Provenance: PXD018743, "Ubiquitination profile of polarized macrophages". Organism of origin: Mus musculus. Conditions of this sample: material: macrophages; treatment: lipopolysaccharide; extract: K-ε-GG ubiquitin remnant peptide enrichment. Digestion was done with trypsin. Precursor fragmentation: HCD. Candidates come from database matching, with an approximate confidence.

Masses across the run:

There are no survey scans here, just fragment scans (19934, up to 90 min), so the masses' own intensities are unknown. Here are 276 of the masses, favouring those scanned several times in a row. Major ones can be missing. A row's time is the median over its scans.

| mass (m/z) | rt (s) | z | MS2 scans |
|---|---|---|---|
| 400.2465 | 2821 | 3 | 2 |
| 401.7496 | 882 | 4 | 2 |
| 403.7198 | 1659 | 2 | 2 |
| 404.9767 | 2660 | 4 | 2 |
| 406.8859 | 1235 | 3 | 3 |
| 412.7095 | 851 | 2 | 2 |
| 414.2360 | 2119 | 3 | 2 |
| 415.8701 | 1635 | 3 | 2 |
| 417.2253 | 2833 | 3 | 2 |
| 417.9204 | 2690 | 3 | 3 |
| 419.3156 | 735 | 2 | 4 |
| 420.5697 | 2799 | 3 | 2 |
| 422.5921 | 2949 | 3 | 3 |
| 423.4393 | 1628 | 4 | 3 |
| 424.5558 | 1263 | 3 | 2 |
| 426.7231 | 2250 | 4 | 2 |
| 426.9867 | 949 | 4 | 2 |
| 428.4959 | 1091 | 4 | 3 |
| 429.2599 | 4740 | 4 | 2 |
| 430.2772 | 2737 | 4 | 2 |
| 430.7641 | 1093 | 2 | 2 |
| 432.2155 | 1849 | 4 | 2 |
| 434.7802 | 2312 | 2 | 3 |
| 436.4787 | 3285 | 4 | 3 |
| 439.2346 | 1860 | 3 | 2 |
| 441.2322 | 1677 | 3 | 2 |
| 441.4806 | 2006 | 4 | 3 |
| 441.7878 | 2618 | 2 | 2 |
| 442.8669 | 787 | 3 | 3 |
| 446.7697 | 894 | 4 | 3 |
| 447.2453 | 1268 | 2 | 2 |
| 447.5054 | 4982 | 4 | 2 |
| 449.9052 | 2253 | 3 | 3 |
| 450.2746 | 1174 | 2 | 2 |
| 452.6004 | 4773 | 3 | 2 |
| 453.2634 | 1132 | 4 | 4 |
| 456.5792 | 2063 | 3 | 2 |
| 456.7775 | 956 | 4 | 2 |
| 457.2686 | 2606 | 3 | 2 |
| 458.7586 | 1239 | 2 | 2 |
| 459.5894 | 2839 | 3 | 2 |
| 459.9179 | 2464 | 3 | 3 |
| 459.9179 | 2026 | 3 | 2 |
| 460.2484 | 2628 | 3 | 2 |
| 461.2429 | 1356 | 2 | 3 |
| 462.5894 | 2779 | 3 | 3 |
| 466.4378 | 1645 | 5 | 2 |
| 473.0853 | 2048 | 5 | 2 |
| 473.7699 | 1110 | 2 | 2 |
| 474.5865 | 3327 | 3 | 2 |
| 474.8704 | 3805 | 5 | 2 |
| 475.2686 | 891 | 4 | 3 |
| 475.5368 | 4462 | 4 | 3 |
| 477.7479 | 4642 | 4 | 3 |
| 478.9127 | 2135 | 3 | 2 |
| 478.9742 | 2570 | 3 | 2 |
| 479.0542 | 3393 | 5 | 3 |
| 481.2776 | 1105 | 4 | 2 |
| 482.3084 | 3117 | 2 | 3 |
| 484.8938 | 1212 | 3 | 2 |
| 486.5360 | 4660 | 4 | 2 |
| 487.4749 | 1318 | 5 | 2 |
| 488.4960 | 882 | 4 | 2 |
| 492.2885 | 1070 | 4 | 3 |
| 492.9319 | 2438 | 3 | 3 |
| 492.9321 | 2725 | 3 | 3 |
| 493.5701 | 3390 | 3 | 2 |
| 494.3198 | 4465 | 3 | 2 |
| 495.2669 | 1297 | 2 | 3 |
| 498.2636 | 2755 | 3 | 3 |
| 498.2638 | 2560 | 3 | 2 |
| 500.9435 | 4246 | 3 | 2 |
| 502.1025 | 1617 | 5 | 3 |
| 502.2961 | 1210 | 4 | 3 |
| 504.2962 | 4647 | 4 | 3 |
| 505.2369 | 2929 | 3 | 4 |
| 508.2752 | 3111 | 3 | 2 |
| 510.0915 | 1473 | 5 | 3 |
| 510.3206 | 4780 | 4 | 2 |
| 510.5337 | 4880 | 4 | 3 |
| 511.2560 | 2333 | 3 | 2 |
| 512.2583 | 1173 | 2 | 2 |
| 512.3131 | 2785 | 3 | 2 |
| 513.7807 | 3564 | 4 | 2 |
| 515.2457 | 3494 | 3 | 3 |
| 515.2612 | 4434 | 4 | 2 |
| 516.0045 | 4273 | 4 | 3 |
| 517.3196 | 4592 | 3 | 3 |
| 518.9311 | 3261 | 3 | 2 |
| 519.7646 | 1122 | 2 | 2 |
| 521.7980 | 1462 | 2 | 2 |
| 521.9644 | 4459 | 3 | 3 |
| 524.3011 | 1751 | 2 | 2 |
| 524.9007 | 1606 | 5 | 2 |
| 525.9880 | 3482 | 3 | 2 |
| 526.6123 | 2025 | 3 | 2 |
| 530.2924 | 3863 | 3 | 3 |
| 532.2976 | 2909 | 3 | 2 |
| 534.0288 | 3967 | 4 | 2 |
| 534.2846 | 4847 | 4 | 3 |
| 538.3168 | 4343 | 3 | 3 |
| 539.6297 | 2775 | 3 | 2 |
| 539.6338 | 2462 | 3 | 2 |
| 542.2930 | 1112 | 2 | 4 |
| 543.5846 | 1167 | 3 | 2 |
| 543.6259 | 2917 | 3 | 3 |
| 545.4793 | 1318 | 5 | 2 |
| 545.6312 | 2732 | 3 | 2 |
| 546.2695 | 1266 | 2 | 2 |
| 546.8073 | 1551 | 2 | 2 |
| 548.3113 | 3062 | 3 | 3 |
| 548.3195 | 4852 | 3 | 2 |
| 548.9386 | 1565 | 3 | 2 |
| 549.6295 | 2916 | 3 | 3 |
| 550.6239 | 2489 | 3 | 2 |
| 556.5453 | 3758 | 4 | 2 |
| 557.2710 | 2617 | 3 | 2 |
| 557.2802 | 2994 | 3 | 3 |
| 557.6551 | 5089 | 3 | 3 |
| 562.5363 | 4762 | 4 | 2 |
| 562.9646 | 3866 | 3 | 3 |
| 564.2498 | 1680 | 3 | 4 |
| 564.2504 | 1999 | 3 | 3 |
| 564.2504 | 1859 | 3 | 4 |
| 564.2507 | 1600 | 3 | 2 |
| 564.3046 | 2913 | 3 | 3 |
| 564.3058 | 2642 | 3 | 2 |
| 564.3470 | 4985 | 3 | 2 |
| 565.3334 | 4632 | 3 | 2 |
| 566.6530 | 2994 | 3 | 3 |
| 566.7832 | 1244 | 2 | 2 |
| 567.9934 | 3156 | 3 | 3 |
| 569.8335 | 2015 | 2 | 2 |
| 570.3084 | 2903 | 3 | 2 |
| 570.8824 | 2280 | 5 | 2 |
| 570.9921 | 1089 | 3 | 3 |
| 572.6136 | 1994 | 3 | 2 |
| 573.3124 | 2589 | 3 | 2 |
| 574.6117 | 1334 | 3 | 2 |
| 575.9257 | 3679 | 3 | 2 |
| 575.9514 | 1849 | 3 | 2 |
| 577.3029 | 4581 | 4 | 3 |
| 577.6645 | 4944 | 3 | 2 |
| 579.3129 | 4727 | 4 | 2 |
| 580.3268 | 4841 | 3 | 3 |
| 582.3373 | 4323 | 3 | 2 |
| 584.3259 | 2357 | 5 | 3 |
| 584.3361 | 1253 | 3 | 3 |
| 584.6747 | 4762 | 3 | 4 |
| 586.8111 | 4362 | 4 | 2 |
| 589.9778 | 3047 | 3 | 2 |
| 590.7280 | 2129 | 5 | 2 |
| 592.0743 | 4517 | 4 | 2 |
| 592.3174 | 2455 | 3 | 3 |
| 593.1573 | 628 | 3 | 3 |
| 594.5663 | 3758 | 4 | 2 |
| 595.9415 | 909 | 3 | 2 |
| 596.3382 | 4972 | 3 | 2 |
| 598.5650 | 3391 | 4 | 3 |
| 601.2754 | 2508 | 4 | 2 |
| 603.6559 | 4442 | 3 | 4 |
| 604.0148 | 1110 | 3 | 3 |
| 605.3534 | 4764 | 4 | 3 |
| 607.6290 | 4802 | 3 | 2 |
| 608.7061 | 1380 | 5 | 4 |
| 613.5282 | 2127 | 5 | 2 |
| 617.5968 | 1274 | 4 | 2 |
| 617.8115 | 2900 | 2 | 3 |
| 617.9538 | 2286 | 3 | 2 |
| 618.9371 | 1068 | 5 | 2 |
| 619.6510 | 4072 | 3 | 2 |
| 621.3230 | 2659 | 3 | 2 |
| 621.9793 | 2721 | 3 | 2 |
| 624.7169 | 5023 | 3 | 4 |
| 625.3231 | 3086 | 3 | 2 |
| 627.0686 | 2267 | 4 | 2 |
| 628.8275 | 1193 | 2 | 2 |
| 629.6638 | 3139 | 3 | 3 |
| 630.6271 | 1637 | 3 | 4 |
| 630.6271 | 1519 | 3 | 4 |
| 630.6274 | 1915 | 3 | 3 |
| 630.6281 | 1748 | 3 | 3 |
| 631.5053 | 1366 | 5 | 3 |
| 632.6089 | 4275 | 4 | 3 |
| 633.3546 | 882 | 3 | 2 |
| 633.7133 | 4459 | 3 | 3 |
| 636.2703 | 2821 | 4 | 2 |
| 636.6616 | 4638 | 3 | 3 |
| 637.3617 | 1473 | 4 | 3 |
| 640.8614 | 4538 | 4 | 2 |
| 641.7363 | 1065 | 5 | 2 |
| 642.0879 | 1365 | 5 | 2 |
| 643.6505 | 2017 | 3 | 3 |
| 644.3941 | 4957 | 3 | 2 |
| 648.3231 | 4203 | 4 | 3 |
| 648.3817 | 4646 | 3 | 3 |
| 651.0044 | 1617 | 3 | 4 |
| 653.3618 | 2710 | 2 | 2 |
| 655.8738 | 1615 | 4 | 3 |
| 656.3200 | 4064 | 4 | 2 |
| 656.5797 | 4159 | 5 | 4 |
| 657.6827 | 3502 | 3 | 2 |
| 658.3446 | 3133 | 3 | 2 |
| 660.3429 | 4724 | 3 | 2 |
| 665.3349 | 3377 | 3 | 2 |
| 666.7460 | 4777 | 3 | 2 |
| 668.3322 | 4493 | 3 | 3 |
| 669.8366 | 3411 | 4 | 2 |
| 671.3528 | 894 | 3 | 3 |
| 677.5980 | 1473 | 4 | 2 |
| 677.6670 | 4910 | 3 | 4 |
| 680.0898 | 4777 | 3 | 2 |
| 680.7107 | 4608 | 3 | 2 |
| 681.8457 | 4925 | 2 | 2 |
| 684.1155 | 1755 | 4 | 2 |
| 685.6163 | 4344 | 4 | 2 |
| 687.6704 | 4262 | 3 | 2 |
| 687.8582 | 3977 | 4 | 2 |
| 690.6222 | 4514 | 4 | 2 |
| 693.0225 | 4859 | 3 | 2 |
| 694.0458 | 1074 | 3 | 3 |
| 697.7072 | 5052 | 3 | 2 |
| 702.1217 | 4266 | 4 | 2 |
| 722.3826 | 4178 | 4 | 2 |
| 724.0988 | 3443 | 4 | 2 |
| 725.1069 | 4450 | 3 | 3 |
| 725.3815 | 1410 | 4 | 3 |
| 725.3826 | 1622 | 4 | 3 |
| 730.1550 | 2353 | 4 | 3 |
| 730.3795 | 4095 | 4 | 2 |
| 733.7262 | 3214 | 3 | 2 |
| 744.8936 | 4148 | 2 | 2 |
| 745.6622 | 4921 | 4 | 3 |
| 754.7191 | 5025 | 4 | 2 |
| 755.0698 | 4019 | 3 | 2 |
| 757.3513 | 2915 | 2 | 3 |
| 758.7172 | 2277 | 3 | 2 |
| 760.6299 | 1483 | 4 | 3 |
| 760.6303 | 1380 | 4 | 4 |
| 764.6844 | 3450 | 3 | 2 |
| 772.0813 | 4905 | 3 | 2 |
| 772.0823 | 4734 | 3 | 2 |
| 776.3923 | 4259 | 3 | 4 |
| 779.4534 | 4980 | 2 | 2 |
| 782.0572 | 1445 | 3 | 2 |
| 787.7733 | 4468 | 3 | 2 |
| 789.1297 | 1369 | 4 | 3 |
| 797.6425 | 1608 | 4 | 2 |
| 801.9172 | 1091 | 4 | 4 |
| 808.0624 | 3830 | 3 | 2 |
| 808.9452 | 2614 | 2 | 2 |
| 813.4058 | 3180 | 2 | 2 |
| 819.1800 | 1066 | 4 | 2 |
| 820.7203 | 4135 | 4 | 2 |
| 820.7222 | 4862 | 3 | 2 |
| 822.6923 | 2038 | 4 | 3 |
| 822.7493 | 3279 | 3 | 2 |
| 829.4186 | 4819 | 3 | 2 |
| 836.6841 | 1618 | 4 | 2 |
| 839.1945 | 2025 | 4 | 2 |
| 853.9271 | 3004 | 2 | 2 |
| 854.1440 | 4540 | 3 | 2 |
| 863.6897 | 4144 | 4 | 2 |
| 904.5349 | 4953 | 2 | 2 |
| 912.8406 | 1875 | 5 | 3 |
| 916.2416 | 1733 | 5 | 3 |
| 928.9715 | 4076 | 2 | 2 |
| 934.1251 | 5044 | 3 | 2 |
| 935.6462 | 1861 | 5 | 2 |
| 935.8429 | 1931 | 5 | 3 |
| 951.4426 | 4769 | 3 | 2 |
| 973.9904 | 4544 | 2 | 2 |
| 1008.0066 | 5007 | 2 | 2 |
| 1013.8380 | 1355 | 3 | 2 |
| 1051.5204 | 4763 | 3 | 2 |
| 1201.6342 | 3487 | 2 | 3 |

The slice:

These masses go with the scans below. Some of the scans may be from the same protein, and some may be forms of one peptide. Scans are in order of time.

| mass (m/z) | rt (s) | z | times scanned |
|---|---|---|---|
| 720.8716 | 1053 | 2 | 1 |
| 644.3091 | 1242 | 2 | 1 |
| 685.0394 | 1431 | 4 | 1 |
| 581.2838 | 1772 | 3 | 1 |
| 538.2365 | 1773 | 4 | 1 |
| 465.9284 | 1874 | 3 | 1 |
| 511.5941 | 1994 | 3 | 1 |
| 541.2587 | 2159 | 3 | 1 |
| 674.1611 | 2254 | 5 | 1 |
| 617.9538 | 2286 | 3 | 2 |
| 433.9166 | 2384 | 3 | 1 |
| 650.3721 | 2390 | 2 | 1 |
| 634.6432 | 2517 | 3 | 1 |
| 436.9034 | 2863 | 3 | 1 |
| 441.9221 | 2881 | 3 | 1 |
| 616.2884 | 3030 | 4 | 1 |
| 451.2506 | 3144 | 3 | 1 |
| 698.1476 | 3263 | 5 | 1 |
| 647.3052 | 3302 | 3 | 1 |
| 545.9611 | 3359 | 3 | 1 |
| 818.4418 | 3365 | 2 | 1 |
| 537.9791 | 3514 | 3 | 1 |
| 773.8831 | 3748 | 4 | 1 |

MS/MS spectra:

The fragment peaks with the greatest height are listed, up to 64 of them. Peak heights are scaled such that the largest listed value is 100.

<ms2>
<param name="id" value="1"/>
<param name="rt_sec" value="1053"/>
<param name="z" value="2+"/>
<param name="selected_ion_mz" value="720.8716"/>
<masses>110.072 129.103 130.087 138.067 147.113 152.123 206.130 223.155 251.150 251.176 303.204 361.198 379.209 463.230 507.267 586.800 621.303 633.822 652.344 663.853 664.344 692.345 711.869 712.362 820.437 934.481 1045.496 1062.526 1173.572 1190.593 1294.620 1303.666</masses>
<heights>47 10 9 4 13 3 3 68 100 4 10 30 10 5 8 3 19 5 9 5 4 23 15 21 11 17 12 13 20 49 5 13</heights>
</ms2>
Sequence: HLQQK[+114.0429]AGTC[+57.0215]GVK 99%
Assigned peaks:
| m/z | ion |
|---|---|
| 251.150 | b2 |
| 223.155 | a2 |
| 1190.593 | y10 |
| 110.072 | H immonium |
| 361.198 | b3-H2O |
| 692.345 | y7 |
| 712.362 | precursor-NH3^2 |
| 1173.572 | y10-NH3 |
| 621.303 | y6 |
| 934.481 | y8 |
| 711.869 | precursor-H2O^2 |
| 1062.526 | y9 |
| 1303.666 | y11 |
| 147.113 | y1 |
| 1045.496 | y9-NH3 |
| 820.437 | b6 |
| 303.204 | y3 |
| 129.103 | y1-H2O |
| 379.209 | b3 |
| 130.087 | y1-NH3 |
| 652.344 | y11^2 |
| 507.267 | b4 |
| 1294.620 | b11 |
| 463.230 | y4 |
| 586.800 | y10-H2O^2 |

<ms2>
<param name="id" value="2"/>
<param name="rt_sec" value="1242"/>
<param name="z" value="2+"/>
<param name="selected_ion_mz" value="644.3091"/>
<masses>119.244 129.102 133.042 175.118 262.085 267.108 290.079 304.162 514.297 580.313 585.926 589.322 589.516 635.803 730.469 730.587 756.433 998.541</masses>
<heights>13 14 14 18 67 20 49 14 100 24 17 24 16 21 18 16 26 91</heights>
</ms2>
Sequence: C[+57.0215]EGGQK[+114.0429]PLER 99%
Assigned peaks:
| m/z | ion |
|---|---|
| 514.297 | y4 |
| 998.541 | y8 |
| 262.085 | a2 |
| 290.079 | b2 |
| 756.433 | y5 |
| 175.118 | y1 |
| 304.162 | y2 |
| 133.042 | a1 |

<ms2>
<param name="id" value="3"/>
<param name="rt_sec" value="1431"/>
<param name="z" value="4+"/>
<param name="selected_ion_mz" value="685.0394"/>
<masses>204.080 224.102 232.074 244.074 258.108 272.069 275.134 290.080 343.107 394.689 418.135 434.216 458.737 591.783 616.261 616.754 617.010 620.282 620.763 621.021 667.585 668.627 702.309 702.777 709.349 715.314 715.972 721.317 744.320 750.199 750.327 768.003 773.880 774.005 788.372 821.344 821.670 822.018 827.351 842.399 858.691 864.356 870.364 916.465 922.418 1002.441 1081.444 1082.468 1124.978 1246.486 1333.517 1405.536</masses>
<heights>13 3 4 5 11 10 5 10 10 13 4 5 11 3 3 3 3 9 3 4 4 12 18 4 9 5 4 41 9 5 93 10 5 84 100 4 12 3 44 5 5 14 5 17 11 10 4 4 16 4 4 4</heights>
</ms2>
Sequence: GAEC[+57.0215]ASGTC[+57.0215]C[+57.0215]HEC[+57.0215]K[+114.0429]VKPAGEVC[+57.0215]R 99%
Assigned peaks:
| m/z | ion |
|---|---|
| 788.372 | y7 |
| 750.327 | y18^3 |
| 774.005 | y19^3 |
| 827.351 | y20^3 |
| 721.317 | y17^3 |
| 702.309 | y16^3 |
| 916.465 | y8 |
| 1124.978 | y18^2 |
| 204.080 | int(C[+57.0215]A-CO) |
| 394.689 | y7^2 |
| 668.627 | y15^3 |
| 258.108 | b3 |
| 458.737 | y8^2 |
| 922.418 | y14^2 |
| 272.069 | int(EC[+57.0215]-H2O) |
| 290.080 | int(EC[+57.0215]) |
| 1002.441 | y15^2 |
| 620.282 | y5 |
| 709.349 | y11^2 |
| 870.364 | y21^3 |
| 842.399 | y13^2 |
| 434.216 | y3 |
| 773.880 | y12^2 |
| 232.074 | int(C[+57.0215]A) |
| 418.135 | b4 |
| 620.763 | y20^4 |

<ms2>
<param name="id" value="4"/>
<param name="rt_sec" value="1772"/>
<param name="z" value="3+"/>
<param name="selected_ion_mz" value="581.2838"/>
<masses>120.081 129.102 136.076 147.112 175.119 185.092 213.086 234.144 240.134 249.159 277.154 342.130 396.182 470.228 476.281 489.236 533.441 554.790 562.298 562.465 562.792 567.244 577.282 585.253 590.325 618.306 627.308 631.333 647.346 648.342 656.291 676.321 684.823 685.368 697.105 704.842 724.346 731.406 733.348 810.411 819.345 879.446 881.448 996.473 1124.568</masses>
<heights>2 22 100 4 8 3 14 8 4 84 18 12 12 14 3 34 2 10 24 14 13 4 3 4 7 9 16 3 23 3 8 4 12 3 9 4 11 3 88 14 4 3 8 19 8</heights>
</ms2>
Sequence: YLPDEKDAYGNK[+114.0429]SK 99%
Assigned peaks:
| m/z | ion |
|---|---|
| 136.076 | Y immonium |
| 733.348 | y12^2 |
| 249.159 | a2 |
| 489.236 | b4 |
| 647.346 | y5 |
| 129.102 | y1-H2O |
| 996.473 | y8 |
| 277.154 | b2 |
| 627.308 | y10^2 |
| 810.411 | y6 |
| 213.086 | int(PD) |
| 562.792 | y9^2 |
| 342.130 | int(PDE) |
| 684.823 | y11^2 |
| 724.346 | y12-H2O^2 |
| 618.306 | y10-H2O^2 |
| 881.448 | y7 |
| 1124.568 | y9 |
| 656.291 | int(PDEKDA) |
| 234.144 | y2 |
| 590.325 | y4 |
| 585.253 | int(PDEKD) |
| 147.112 | y1 |
| 476.281 | y3 |
| 185.092 | int(PD-CO) |

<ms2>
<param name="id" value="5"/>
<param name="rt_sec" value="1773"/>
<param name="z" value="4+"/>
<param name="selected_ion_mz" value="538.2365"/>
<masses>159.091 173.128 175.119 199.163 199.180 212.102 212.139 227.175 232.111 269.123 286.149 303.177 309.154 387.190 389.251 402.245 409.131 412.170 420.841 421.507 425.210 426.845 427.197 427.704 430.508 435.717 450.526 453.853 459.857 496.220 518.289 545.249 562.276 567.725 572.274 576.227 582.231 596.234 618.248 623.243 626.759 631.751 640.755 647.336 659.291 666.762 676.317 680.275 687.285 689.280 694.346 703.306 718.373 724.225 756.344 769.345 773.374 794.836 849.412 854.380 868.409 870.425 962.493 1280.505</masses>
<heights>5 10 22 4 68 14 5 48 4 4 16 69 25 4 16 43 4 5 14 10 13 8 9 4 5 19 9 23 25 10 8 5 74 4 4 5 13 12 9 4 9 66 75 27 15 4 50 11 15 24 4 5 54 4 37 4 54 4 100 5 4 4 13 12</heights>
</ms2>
Sequence: EC[+57.0215]HC[+57.0215]HK[+114.0429]GWAPPNC[+57.0215]VQR 99%
Assigned peaks:
| m/z | ion |
|---|---|
| 640.755 | b9^2 |
| 562.276 | y4 |
| 303.177 | y2 |
| 631.751 | b9-H2O^2 |
| 773.374 | y6 |
| 676.317 | y5 |
| 402.245 | y3 |
| 756.344 | y6-NH3 |
| 309.154 | int(PPN) |
| 459.857 | b10^3 |
| 689.280 | b10^2 |
| 175.119 | y1 |
| 435.717 | y7^2 |
| 286.149 | y2-NH3 |
| 659.291 | y5-NH3 |
| 212.102 | int(PN) |
| 596.234 | b8-H2O^2 |
| 1280.505 | b9 |
| 680.275 | b10-H2O^2 |
| 545.249 | y4-NH3 |
| 159.091 | W immonium |
| 724.225 | b5 |
| 409.131 | b3-H2O |
| 794.836 | b12^2 |
| 870.425 | y7 |
| 387.190 | y6^2 |

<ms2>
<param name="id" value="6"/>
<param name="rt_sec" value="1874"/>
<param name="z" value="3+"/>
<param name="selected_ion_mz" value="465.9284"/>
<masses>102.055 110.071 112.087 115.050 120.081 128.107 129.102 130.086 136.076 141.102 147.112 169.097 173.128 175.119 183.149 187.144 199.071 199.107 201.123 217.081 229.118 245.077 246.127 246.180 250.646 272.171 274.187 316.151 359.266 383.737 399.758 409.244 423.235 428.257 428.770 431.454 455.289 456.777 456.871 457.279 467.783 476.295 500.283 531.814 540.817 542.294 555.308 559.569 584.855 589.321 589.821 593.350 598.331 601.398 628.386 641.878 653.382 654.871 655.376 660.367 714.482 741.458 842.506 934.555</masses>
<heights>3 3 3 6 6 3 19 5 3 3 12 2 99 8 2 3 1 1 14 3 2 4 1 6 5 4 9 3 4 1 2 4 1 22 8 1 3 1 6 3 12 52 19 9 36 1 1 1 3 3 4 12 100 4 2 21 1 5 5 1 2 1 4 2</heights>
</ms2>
Sequence: SLDEPALK[+114.0429]RPR 99%
Assigned peaks:
| m/z | ion |
|---|---|
| 598.331 | y9^2 |
| 173.128 | a2 |
| 476.295 | y7^2 |
| 540.817 | y8^2 |
| 201.123 | b2 |
| 467.783 | y7-NH3^2 |
| 531.814 | y8-H2O^2 |
| 175.119 | y1 |
| 655.376 | y10^2 iso1 |
| 654.871 | y10^2 |
| 272.171 | y2 |
| 589.821 | y9-NH3^2 |
| 245.077 | int(DE) |
| 217.081 | int(DE-CO) |
| 316.151 | b3 |
| 589.321 | y9-H2O^2 |
| 102.055 | E immonium |
| 141.102 | int(PA-CO) |
| 112.087 | R-NH3 immonium |
| 229.118 | int(LD) |
| 169.097 | int(PA) |
| 934.555 | y7-NH3 |
| 383.737 | y5-NH3^2 |
| 653.382 | y4-NH3 |

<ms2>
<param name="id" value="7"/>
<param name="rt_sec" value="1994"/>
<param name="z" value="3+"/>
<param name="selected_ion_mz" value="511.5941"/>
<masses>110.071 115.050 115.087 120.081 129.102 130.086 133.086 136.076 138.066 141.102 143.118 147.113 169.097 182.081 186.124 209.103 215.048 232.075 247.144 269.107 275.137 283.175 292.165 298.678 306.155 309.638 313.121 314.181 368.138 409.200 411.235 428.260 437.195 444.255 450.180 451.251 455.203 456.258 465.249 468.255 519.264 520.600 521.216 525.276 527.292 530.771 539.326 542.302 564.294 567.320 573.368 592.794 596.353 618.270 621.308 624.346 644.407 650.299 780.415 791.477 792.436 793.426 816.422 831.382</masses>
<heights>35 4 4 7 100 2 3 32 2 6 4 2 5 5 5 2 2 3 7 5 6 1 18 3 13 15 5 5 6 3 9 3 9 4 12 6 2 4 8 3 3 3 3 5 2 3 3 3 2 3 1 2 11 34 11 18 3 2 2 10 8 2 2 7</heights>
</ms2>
Sequence: YKPAK[+114.0429]GGVPAHMY 99%
Assigned peaks:
| m/z | ion |
|---|---|
| 110.071 | H immonium |
| 618.270 | y5 |
| 136.076 | Y immonium |
| 624.346 | int(PAK[+114.0429]GGV) |
| 292.165 | b2 |
| 309.638 | y5^2 |
| 306.155 | int(PAH) |
| 450.180 | y3 |
| 621.308 | y11^2 |
| 437.195 | int(PAHM) |
| 411.235 | int(PAK[+114.0429]) |
| 831.382 | y8 |
| 275.137 | b2-NH3 |
| 525.276 | int(PAK[+114.0429]GG) |
| 313.121 | y2 |
| 182.081 | y1 |
| 456.258 | int(K[+114.0429]GGV) |
| 468.255 | int(PAK[+114.0429]G) |
| 521.216 | y4 |
| 539.326 | int(KPAK[+114.0429]) |
| 542.302 | b10^2 |

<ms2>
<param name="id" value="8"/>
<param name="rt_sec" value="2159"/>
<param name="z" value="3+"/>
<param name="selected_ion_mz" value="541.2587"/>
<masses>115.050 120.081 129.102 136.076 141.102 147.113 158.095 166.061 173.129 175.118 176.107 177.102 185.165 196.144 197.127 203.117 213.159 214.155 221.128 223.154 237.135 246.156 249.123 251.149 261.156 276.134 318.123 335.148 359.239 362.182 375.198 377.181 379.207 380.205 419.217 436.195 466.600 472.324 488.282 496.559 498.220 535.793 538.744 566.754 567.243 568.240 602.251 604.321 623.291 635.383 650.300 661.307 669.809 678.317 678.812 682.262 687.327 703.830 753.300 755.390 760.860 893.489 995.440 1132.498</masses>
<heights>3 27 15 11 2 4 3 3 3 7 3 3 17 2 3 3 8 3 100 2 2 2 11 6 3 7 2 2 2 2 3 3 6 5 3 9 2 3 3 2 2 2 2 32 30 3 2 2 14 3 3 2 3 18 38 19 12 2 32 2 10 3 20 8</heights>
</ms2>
Sequence: TFQIHK[+114.0429]ADMTC[+57.0215]R 99%
Assigned peaks:
| m/z | ion |
|---|---|
| 221.128 | a2 |
| 678.812 | y10-NH3^2 |
| 753.300 | y6 |
| 566.754 | y8^2 |
| 567.243 | y4 |
| 120.081 | F immonium |
| 995.440 | y7 |
| 682.262 | y5 |
| 678.317 | y10-H2O^2 |
| 623.291 | y9^2 |
| 687.327 | y10^2 |
| 249.123 | b2 |
| 760.860 | y11^2 |
| 436.195 | y3 |
| 1132.498 | y8 |
| 175.118 | y1 |
| 276.134 | int(FQ) |
| 251.149 | int(IH) |
| 379.207 | int(QIH) |
| 380.205 | int(HK[+114.0429]) |
| 377.181 | b3 |
| 158.095 | y1-NH3 |
| 498.220 | y7^2 |
| 318.123 | y2-NH3 |
| 335.148 | y2 |
| 223.154 | int(IH-CO) |

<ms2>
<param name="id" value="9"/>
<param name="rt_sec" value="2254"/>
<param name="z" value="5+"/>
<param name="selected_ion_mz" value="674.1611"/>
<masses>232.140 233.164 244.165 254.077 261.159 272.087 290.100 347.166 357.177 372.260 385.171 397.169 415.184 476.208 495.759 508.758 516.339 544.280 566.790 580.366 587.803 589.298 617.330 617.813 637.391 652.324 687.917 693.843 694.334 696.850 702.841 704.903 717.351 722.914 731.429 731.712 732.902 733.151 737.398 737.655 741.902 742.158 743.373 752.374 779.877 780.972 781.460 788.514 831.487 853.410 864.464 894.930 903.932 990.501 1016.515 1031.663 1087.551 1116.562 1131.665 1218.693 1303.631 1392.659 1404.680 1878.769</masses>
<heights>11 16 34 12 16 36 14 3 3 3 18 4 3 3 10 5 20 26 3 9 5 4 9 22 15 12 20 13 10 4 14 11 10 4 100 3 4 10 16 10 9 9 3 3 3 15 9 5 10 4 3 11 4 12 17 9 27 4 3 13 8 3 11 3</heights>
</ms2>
Sequence: DSSLPAK[+114.0429]NRPPDPSETVSTNQPPRPIVKPK 90%
Assigned peaks:
| m/z | ion |
|---|---|
| 731.429 | y13^2 |
| 272.087 | b3-H2O |
| 244.165 | y2 |
| 516.339 | y9^2 |
| 687.917 | y12^2 |
| 385.171 | b4-H2O |
| 637.391 | y11^2 |
| 290.100 | b3 |
| 894.930 | b16-H2O^2 |
| 831.487 | y15^2 |
| 1031.663 | y9 |
| 580.366 | y10^2 |
| 853.410 | b15^2 |
| 397.169 | int(PDPS) |
| 903.932 | b16^2 |
| 722.914 | y13-NH3^2 |
| 696.850 | b12^2 |
| 779.877 | b14-H2O^2 |
| 372.260 | y3 |
| 415.184 | int(PSET) |

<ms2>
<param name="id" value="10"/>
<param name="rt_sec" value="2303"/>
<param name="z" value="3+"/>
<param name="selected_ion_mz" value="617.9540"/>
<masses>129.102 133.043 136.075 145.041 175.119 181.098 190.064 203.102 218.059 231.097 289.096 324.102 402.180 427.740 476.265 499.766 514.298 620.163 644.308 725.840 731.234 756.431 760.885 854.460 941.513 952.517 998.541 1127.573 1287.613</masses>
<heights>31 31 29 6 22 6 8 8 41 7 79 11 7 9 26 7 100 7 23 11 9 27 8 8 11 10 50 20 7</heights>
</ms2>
Compared with scan 2, this peptide measures about 564.24 Da heavier. Recurring here: that scan's y1, y4, y5 and y8.
Sequence: C[+57.0215]GALYC[+57.0215]EGGQK[+114.0429]PLER 99%
Assigned peaks:
| m/z | ion |
|---|---|
| 514.298 | y4 |
| 289.096 | b3 |
| 998.541 | y8 |
| 218.059 | b2 |
| 133.043 | a1 |
| 136.075 | Y immonium |
| 756.431 | y5 |
| 644.308 | y10^2 |
| 175.119 | y1 |
| 1127.573 | y9 |
| 941.513 | y7 |
| 725.840 | y11^2 |
| 324.102 | int(YC[+57.0215]) |
| 190.064 | a2 |
| 402.180 | b4 |
| 1287.613 | y10 |

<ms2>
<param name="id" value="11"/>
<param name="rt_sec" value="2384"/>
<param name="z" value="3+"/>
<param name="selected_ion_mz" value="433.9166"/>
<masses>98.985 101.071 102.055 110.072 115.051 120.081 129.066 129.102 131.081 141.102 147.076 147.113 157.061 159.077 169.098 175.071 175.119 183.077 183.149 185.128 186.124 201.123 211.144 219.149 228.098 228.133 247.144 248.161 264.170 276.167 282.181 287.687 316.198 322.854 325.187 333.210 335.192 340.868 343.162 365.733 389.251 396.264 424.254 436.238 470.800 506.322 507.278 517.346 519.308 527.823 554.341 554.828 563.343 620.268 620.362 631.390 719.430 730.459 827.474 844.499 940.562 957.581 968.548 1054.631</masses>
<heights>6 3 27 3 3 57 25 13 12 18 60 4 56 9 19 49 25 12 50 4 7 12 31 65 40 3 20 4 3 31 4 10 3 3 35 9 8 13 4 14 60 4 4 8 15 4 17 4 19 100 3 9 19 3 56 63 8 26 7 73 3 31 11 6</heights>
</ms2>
Sequence: SSAPLNVK[+114.0429]LTR 99%
Assigned peaks:
| m/z | ion |
|---|---|
| 527.823 | y8^2 |
| 844.499 | y6 |
| 631.390 | y4 |
| 389.251 | y3 |
| 147.076 | a2 |
| 157.061 | b2-H2O |
| 183.149 | int(PL-CO) |
| 175.071 | b2 |
| 228.098 | b3-H2O |
| 325.187 | int(PLN) |
| 957.581 | y7 |
| 211.144 | int(PL) |
| 276.167 | y2 |
| 730.459 | y5 |
| 175.119 | y1 |
| 563.343 | y9^2 |
| 519.308 | y8-NH3^2 |
| 169.098 | int(AP) |
| 141.102 | int(AP-CO) |
| 365.733 | y5^2 |
| 131.081 | int(SA-CO) |
| 554.828 | y9-NH3^2 |
| 159.077 | int(SA) |
| 186.124 | y3-H2O^2 |
| 827.474 | y6-NH3 |
| 1054.631 | y8 |
| 343.162 | b4 |
| 282.181 | int(APL) |
| 424.254 | int(PLNV) |
| 316.198 | y4^2 |
| 554.341 | y9-H2O^2 |
| 940.562 | y7-NH3 |
| 228.133 | int(LN) |

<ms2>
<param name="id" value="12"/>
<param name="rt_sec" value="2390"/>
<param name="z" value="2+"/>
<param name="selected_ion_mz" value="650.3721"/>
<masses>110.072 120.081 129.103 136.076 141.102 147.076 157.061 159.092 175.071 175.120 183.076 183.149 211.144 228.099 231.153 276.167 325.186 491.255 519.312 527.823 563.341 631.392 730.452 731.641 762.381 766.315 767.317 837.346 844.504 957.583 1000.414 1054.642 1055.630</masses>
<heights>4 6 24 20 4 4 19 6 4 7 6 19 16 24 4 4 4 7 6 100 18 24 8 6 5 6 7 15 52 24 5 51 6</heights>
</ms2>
The same neutral mass as scan 11, in a different charge state and at about the same time. Recurring here: scan 11's y2, y4, y5, y6, y7, y8, y8^2 and y9^2.
Sequence: SSAPLNVK[+114.0429]LTR 99%
Assigned peaks:
| m/z | ion |
|---|---|
| 527.823 | y8^2 |
| 844.504 | y6 |
| 1054.642 | y8 |
| 631.392 | y4 |
| 957.583 | y7 |
| 228.099 | b3-H2O |
| 183.149 | int(PL-CO) |
| 157.061 | b2-H2O |
| 563.341 | y9^2 |
| 211.144 | int(PL) |
| 730.452 | y5 |
| 175.120 | y1 |
| 519.312 | y8-NH3^2 |
| 276.167 | y2 |
| 325.186 | int(PLN) |
| 147.076 | a2 |
| 175.071 | b2 |

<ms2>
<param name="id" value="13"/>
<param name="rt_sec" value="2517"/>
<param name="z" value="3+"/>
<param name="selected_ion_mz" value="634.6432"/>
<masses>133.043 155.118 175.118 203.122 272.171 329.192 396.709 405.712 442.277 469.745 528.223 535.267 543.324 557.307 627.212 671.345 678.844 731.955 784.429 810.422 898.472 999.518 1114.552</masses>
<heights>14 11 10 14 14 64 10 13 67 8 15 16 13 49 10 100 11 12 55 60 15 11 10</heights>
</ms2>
Sequence: AGTC[+57.0215]GVK[+114.0429]DTNLNDLGPR 99%
Assigned peaks:
| m/z | ion |
|---|---|
| 671.345 | y6 |
| 442.277 | y4 |
| 329.192 | y3 |
| 784.429 | y7 |
| 557.307 | y5 |
| 528.223 | b6-H2O |
| 898.472 | y8 |
| 272.171 | y2 |
| 133.043 | C(cam) immonium |
| 678.844 | y11^2 |
| 999.518 | y9 |
| 1114.552 | y10 |
| 175.118 | y1 |

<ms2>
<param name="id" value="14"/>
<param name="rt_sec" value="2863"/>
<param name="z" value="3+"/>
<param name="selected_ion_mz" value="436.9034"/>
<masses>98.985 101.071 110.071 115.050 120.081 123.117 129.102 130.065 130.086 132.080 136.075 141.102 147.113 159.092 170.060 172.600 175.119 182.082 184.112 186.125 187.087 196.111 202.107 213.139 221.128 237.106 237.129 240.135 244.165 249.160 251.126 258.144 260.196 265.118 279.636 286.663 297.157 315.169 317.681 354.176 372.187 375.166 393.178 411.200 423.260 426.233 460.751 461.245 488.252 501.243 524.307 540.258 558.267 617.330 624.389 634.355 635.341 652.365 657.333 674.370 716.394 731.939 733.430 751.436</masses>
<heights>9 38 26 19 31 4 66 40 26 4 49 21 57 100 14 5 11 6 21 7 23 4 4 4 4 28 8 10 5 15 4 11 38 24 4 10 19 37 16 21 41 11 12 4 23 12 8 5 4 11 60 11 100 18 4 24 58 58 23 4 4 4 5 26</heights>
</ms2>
Sequence: K[+114.0429]EWVQTYIK 99%
Assigned peaks:
| m/z | ion |
|---|---|
| 159.092 | W immonium |
| 558.267 | b3 |
| 129.102 | y1-H2O |
| 524.307 | y4 |
| 635.341 | y5-NH3 |
| 652.365 | y5 |
| 147.113 | y1 |
| 136.075 | Y immonium |
| 372.187 | b2 |
| 101.071 | Q immonium |
| 260.196 | y2 |
| 130.086 | y1-NH3 |
| 751.436 | y6 |
| 265.118 | int(TY) |
| 634.355 | y5-H2O |
| 657.333 | b4 |
| 423.260 | y3 |
| 354.176 | b2-H2O |
| 317.681 | y5-H2O^2 |
| 393.178 | int(QTY) |
| 375.166 | int(QTY-H2O) |
| 540.258 | b3-H2O |
| 460.751 | y7-NH3^2 |
| 733.430 | y6-H2O |
| 279.636 | b3^2 |

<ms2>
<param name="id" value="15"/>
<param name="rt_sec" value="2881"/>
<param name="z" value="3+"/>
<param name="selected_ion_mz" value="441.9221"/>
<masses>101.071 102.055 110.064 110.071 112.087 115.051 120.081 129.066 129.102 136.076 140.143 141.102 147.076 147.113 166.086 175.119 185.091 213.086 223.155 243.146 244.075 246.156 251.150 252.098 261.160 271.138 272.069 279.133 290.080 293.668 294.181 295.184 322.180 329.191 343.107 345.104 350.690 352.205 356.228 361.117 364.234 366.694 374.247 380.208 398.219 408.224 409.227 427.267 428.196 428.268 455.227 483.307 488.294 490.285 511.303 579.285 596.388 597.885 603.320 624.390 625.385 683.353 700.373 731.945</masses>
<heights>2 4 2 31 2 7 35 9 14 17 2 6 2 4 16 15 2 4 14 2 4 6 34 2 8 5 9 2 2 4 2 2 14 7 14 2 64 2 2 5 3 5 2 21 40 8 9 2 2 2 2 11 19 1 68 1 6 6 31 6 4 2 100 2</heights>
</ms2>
Sequence: HLFLIPDK[+114.0429]AR 99%
Assigned peaks:
| m/z | ion |
|---|---|
| 700.373 | y5 |
| 511.303 | b4 |
| 350.690 | y5^2 |
| 398.219 | b3 |
| 120.081 | F immonium |
| 251.150 | b2 |
| 603.320 | y4 |
| 110.071 | H immonium |
| 380.208 | b3-H2O |
| 488.294 | y3 |
| 175.119 | y1 |
| 223.155 | a2 |
| 483.307 | a4 |
| 261.160 | int(LF) |
| 624.390 | b5 |
| 246.156 | y2 |
| 596.388 | a5 |
| 213.086 | int(PD) |
| 455.227 | int(PDK[+114.0429]) |
| 185.091 | int(PD-CO) |
| 683.353 | y5-NH3 |
| 374.247 | int(LFL) |
| 112.087 | R-NH3 immonium |

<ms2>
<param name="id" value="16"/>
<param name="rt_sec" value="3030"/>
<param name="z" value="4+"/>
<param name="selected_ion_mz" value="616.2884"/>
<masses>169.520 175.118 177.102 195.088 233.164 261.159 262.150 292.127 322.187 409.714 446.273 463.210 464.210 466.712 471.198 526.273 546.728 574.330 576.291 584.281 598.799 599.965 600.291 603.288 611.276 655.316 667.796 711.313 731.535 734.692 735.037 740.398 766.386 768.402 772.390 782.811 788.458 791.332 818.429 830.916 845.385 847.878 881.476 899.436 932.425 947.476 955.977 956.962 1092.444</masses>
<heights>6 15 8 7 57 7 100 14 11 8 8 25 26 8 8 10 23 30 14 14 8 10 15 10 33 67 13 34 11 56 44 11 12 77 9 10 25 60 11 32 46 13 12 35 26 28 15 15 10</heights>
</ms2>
Sequence: LAHGFEILC[+57.0215]SK[+114.0429]C[+57.0215]SPHFSDSR 99%
Assigned peaks:
| m/z | ion |
|---|---|
| 262.150 | y2 |
| 768.402 | b7 |
| 655.316 | b6 |
| 791.332 | y12^2 |
| 845.385 | y7 |
| 711.313 | y11^2 |
| 611.276 | y5 |
| 932.425 | y8 |
| 464.210 | y4 |
| 546.728 | y9^2 |
| 175.118 | y1 |
| 847.878 | y13^2 |
| 667.796 | y10^2 |
| 881.476 | b8 |
| 322.187 | b3 |
| 1092.444 | y9 |
| 603.288 | int(LC[+57.0215]SK[+114.0429]) |
| 526.273 | b5 |
| 782.811 | y12-NH3^2 |
| 466.712 | y8^2 |
| 471.198 | int(HGFE) |
| 195.088 | int(HG) |

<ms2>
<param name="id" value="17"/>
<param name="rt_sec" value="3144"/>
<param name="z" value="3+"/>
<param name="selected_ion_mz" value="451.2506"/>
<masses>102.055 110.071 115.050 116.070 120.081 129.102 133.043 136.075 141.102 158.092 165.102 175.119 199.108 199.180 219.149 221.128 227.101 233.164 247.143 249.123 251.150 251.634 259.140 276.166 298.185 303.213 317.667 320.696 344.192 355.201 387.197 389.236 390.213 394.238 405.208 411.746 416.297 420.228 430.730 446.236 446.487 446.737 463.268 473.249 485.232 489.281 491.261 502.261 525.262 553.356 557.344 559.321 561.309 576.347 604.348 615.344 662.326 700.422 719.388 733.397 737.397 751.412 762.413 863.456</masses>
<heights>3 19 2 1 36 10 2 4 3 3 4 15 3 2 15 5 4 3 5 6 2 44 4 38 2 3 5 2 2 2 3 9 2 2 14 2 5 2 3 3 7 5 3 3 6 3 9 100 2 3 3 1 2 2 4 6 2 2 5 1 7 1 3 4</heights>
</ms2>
Sequence: VFK[+114.0429]TFLPETR 99%
Assigned peaks:
| m/z | ion |
|---|---|
| 502.261 | y4 |
| 251.634 | y4^2 |
| 276.166 | y2 |
| 120.081 | F immonium |
| 219.149 | a2 |
| 175.119 | y1 |
| 405.208 | y3 |
| 491.261 | int(FK[+114.0429]T) |
| 737.397 | b5 |
| 485.232 | y4-NH3 |
| 615.344 | y5 |
| 249.123 | int(TF) |
| 247.143 | b2 |
| 221.128 | int(TF-CO) |
| 719.388 | b5-H2O |
| 259.140 | y2-NH3 |
| 227.101 | int(PE) |
| 863.456 | y7 |
| 604.348 | int(K[+114.0429]TFL) |
| 762.413 | y6 |
| 489.281 | b3 |
| 102.055 | E immonium |
| 473.249 | int(FK[+114.0429]T-H2O) |
| 387.197 | y3-H2O |
| 158.092 | y1-NH3 |
| 199.108 | int(PE-CO) |
| 390.213 | int(FK[+114.0429]) |
| 344.192 | int(K[+114.0429]T) |

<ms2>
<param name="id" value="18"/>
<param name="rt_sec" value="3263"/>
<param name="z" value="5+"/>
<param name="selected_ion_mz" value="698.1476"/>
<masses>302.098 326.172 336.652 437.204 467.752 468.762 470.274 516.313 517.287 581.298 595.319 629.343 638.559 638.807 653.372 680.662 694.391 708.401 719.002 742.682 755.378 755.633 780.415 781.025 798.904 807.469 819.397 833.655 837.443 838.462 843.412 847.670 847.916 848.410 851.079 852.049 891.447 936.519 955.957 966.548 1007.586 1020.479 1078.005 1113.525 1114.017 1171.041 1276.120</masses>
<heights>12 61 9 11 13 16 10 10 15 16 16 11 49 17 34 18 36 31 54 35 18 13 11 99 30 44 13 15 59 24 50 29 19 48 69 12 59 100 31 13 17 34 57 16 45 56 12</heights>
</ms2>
Sequence: VGSTVHLIEPLDADEEGQHAMYQAK[+114.0429]HLQQK 99%
Assigned peaks:
| m/z | ion |
|---|---|
| 936.519 | b9 |
| 781.025 | y19^3 |
| 851.079 | y21^3 |
| 326.172 | int(PLD) |
| 891.447 | y14^2 |
| 1078.005 | y17^2 |
| 1171.041 | y19^2 |
| 719.002 | y17^3 |
| 807.469 | b8 |
| 694.391 | b7 |
| 742.682 | y18^3 |
| 653.372 | y5 |
| 1020.479 | y16^2 |
| 955.957 | y15^2 |
| 798.904 | y12^2 |
| 680.662 | y16^3 |
| 1113.525 | y18^2 |
| 468.762 | b9^2 |
| 581.298 | b6 |
| 517.287 | b10^2 |
| 966.548 | y7 |
| 1276.120 | y21^2 |
| 302.098 | int(DAD) |
| 629.343 | y9^2 |
| 516.313 | y4 |

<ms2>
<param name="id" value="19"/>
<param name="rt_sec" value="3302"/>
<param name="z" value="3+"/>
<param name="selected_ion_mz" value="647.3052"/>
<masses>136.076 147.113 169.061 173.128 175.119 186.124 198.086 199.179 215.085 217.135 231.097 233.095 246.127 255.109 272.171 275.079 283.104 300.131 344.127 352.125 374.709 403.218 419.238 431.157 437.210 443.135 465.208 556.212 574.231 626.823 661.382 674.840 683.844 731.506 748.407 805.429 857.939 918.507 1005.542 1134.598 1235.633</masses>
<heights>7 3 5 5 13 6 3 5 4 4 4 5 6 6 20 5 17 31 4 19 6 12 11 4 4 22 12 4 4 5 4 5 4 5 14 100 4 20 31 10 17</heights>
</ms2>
Sequence: EGGGC[+57.0215]IMTESIGSK[+114.0429]FPR 99%
Assigned peaks:
| m/z | ion |
|---|---|
| 805.429 | y6 |
| 1005.542 | y8 |
| 443.135 | b5-H2O |
| 918.507 | y7 |
| 272.171 | y2 |
| 1235.633 | y10 |
| 283.104 | b4-H2O |
| 748.407 | y5 |
| 175.119 | y1 |
| 403.218 | y6^2 |
| 419.238 | y3 |
| 1134.598 | y9 |
| 374.709 | y5^2 |
| 169.061 | b2-H2O |
| 674.840 | y11-H2O^2 |
| 233.095 | int(MT) |
| 275.079 | int(GGC[+57.0215]) |
| 661.382 | y4 |
| 574.231 | b6 |
| 683.844 | y11^2 |
| 215.085 | int(MT-H2O) |
| 231.097 | int(TE) |
| 556.212 | b6-H2O |

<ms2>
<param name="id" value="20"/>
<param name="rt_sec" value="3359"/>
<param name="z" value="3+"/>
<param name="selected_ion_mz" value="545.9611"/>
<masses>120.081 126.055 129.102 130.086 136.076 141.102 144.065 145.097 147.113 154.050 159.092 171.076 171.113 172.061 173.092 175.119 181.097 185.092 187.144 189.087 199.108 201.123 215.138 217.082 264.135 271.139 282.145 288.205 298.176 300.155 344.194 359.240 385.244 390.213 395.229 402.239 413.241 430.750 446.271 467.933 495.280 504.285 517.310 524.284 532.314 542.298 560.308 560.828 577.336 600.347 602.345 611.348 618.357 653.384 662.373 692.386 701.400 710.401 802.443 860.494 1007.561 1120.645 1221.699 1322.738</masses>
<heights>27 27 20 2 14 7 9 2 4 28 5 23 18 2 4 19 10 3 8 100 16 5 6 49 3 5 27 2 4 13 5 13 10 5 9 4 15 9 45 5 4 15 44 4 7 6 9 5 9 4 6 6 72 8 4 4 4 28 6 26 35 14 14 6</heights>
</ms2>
Sequence: SEPTTLFK[+114.0429]TASALR 99%
Assigned peaks:
| m/z | ion |
|---|---|
| 189.087 | a2 |
| 618.357 | y6 |
| 217.082 | b2 |
| 446.271 | y4 |
| 517.310 | y5 |
| 1007.561 | y8 |
| 710.401 | y12^2 |
| 120.081 | F immonium |
| 282.145 | int(PTT-H2O) |
| 860.494 | y7 |
| 175.119 | y1 |
| 171.113 | int(PT-CO) |
| 199.108 | int(PT) |
| 413.241 | int(PTTL) |
| 504.285 | y8^2 |
| 1120.645 | y9 |
| 1221.699 | y10 |
| 300.155 | int(PTT) |
| 359.240 | y3 |
| 181.097 | int(PT-H2O) |
| 560.308 | int(PTTLF) |
| 430.750 | y7^2 |
| 187.144 | int(TL-CO) |
| 215.138 | int(TL) |
| 802.443 | int(PTTLFK[+114.0429]) |
| 602.345 | y10-H2O^2 |
| 611.348 | y10^2 |
| 1322.738 | y11 |
| 560.828 | y9^2 |
| 390.213 | int(FK[+114.0429]) |
| 344.194 | int(K[+114.0429]T) |
| 600.347 | y6-H2O |
| 495.280 | y8-H2O^2 |
| 701.400 | y12-H2O^2 |
| 173.092 | int(TA) |
| 288.205 | y2 |
| 145.097 | int(TA-CO) |

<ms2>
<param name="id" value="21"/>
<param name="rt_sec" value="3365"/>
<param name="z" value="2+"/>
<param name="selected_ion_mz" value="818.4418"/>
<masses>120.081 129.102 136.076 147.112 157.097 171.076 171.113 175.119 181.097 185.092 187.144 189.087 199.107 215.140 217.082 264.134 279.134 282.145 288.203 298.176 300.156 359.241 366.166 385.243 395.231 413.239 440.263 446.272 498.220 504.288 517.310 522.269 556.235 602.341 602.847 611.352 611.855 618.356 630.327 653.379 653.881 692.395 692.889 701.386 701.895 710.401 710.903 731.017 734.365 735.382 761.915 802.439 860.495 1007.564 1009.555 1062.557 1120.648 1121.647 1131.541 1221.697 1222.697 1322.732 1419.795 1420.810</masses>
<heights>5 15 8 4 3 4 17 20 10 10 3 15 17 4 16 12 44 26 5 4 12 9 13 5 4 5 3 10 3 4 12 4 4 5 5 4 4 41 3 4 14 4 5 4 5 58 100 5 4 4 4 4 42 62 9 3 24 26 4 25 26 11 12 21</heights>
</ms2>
Same neutral mass as scan 20, at another charge and at about the same time. Recurring here: scan 20's y7, y8, y8^2, y9, y10, y10^2, y11 and y12^2.
Sequence: SEPTTLFK[+114.0429]TASALR 99%
Assigned peaks:
| m/z | ion |
|---|---|
| 710.903 | y12^2 iso1 |
| 1007.564 | y8 |
| 710.401 | y12^2 |
| 860.495 | y7 |
| 618.356 | y6 |
| 1222.697 | y10 iso1 |
| 282.145 | int(PTT-H2O) |
| 1121.647 | y9 iso1 |
| 1221.697 | y10 |
| 1120.648 | y9 |
| 175.119 | y1 |
| 171.113 | int(PT-CO) |
| 199.107 | int(PT) |
| 217.082 | b2 |
| 189.087 | a2 |
| 300.156 | int(PTT) |
| 1419.795 | y12 |
| 517.310 | y5 |
| 1322.732 | y11 |
| 181.097 | int(PT-H2O) |
| 446.272 | y4 |
| 359.241 | y3 |
| 413.239 | int(PTTL) |
| 701.895 | y12-NH3^2 |
| 288.203 | y2 |
| 120.081 | F immonium |
| 602.847 | y10-H2O^2 iso1 |
| 602.341 | y10-H2O^2 |
| 611.855 | y10^2 iso1 |
| 611.352 | y10^2 |
| 215.140 | int(TL) |
| 504.288 | y8^2 |
| 498.220 | b5-H2O |
| 187.144 | int(TL-CO) |

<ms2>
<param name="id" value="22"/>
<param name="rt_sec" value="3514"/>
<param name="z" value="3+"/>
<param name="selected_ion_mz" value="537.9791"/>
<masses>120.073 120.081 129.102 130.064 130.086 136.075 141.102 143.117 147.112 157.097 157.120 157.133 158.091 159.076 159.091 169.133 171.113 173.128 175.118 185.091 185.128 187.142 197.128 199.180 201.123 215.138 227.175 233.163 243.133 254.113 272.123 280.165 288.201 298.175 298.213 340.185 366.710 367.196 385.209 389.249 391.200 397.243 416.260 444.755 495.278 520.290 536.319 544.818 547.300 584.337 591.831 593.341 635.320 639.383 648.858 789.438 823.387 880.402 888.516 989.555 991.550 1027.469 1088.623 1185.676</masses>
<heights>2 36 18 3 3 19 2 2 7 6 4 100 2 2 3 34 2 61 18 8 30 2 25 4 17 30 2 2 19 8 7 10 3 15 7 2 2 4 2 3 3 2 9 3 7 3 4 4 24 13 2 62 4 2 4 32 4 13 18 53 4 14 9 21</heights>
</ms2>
Sequence: AILEPVTVK[+114.0429]MQLR 99%
Assigned peaks:
| m/z | ion |
|---|---|
| 157.133 | a2 |
| 593.341 | y9^2 |
| 173.128 | int(VT-CO) |
| 989.555 | y7 |
| 169.133 | int(PV-CO) |
| 789.438 | y5 |
| 185.128 | b2 |
| 215.138 | int(LE-CO) |
| 197.128 | int(PV) |
| 547.300 | y4 |
| 1185.676 | y9 |
| 243.133 | int(LE) |
| 175.118 | y1 |
| 201.123 | int(VT) |
| 298.175 | int(PVT) |
| 584.337 | y9-H2O^2 |
| 280.165 | int(PVT-H2O) |
| 1088.623 | y8 |
| 416.260 | y3 |
| 298.213 | b3 |
| 495.278 | y7^2 |
| 199.180 | int(IL-CO) |
| 544.818 | y8^2 |
| 648.858 | y10-H2O^2 |
| 288.201 | y2 |
| 444.755 | y6^2 |
| 340.185 | int(LEP) |
| 158.091 | y1-NH3 |
| 639.383 | int(PVTVK[+114.0429]) |
| 397.243 | int(PVTV) |
| 227.175 | int(IL) |

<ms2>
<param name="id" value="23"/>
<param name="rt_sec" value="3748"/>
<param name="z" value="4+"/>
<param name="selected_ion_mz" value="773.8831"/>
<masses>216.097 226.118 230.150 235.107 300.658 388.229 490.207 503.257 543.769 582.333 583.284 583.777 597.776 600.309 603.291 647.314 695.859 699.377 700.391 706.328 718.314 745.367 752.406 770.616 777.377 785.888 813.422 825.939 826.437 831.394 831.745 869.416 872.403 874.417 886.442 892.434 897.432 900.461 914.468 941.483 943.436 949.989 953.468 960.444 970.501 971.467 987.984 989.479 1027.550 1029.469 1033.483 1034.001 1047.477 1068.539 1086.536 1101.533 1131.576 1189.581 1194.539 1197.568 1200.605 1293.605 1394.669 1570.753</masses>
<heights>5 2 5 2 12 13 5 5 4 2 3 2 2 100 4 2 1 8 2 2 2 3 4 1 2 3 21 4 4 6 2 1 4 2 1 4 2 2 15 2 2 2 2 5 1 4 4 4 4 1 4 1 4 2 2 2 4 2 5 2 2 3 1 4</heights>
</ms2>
Sequence: C[+57.0215]SK[+114.0429]IDLESFVTKPQTGC[+57.0215]LTNVPDVNR 99%
Assigned peaks:
| m/z | ion |
|---|---|
| 600.309 | y5 |
| 813.422 | y7 |
| 914.468 | y8 |
| 388.229 | y3 |
| 300.658 | y5^2 |
| 699.377 | y6 |
| 831.394 | b6 |
| 216.097 | int(TN) |
| 960.444 | b7 |
| 490.207 | b3 |
| 503.257 | y4 |
| 230.150 | int(TK) |
| 1194.539 | b9 |
| 1033.483 | b17^2 |
| 1027.550 | y9 |
| 603.291 | b4 |
| 1131.576 | y20^2 |
| 1570.753 | y14 |
| 1047.477 | b8 |
| 785.888 | y14^2 |
| 583.284 | b14^3 |
| 1293.605 | b10 |
| 953.468 | b16^2 |
| 647.314 | b10^2 |
| 226.118 | int(PQ) |
| 235.107 | int(SF) |
| 718.314 | b5 |
| 597.776 | b9^2 |
| 897.432 | y8-NH3 |
| 831.745 | b21^3 |
| 900.461 | y16^2 |
| 949.989 | y17^2 |
| 941.483 | y17-NH3^2 |
| 1197.568 | b20^2 |
| 777.377 | y14-NH3^2 |
| 1029.469 | b8-H2O |
| 1394.669 | b11 |

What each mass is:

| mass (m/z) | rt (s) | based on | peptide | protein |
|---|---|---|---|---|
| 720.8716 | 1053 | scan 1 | HLQQK[+114.0429]AGTC[+57.0215]GVK | Adam8 |
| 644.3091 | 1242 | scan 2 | C[+57.0215]EGGQK[+114.0429]PLER | Adam8 |
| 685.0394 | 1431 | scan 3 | GAEC[+57.0215]ASGTC[+57.0215]C[+57.0215]HEC[+57.0215]K[+114.0429]VKPAGEVC[+57.0215]R | Adam8 |
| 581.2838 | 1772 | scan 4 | YLPDEKDAYGNK[+114.0429]SK | Rel |
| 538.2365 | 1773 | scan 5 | EC[+57.0215]HC[+57.0215]HK[+114.0429]GWAPPNC[+57.0215]VQR | Adam8 |
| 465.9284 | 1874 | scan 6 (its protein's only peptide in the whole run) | SLDEPALK[+114.0429]RPR | Med16 (rests on one peptide) |
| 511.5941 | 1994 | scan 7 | YKPAK[+114.0429]GGVPAHMY | Ecd |
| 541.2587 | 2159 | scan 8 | TFQIHK[+114.0429]ADMTC[+57.0215]R | Hat1 |
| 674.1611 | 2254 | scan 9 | DSSLPAK[+114.0429]NRPPDPSETVSTNQPPRPIVKPK | Adam8 |
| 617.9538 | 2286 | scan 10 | C[+57.0215]GALYC[+57.0215]EGGQK[+114.0429]PLER | Adam8 |
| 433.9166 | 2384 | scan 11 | SSAPLNVK[+114.0429]LTR | Ccl2 |
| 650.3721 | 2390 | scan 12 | SSAPLNVK[+114.0429]LTR | Ccl2 |
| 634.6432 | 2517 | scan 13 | AGTC[+57.0215]GVK[+114.0429]DTNLNDLGPR | Adam8 |
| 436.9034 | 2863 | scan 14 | K[+114.0429]EWVQTYIK | Ccl2 |
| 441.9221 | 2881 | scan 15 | HLFLIPDK[+114.0429]AR | Ecd |
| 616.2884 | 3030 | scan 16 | LAHGFEILC[+57.0215]SK[+114.0429]C[+57.0215]SPHFSDSR | Ecd |
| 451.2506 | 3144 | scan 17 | VFK[+114.0429]TFLPETR | Ecd |
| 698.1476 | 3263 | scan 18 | VGSTVHLIEPLDADEEGQHAMYQAK[+114.0429]HLQQK | Adam8 |
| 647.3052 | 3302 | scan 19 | EGGGC[+57.0215]IMTESIGSK[+114.0429]FPR | Adam8 |
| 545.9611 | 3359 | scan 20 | SEPTTLFK[+114.0429]TASALR | Ccl2 |
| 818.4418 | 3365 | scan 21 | SEPTTLFK[+114.0429]TASALR | Ccl2 |
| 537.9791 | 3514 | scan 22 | AILEPVTVK[+114.0429]MQLR | Rel |
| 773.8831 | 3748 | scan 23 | C[+57.0215]SK[+114.0429]IDLESFVTKPQTGC[+57.0215]LTNVPDVNR | Adam8 |

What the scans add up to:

- Scans 1, 2, 3, 5, 9, 10, 13, 18, 19 and 23: 10 peptides of Disintegrin and metalloproteinase domain-containing protein 8 (Adam8, Q05910). These scans cover residues 131-177, 353-369, 374-399, 440-462, 546-560, 630-645 and 712-741 of its 826 residues.
- Scans 4 and 22: 2 peptides of Proto-oncogene c-Rel (Rel, P15307). These scans cover residues 252-264 and 279-292 of its 587 residues.
- Scans 7, 15, 16 and 17: 4 peptides of Protein ecdysoneless homolog (Ecd, Q9CS74). These scans cover residues 17-26, 64-76, 248-257 and 304-323 of its 641 residues.
- Scans 11, 12, 14, 20 and 21: 3 peptides of C-C motif chemokine 2 (Ccl2, P10148). These scans cover residues 80-88 and 97-121 of its 148 residues.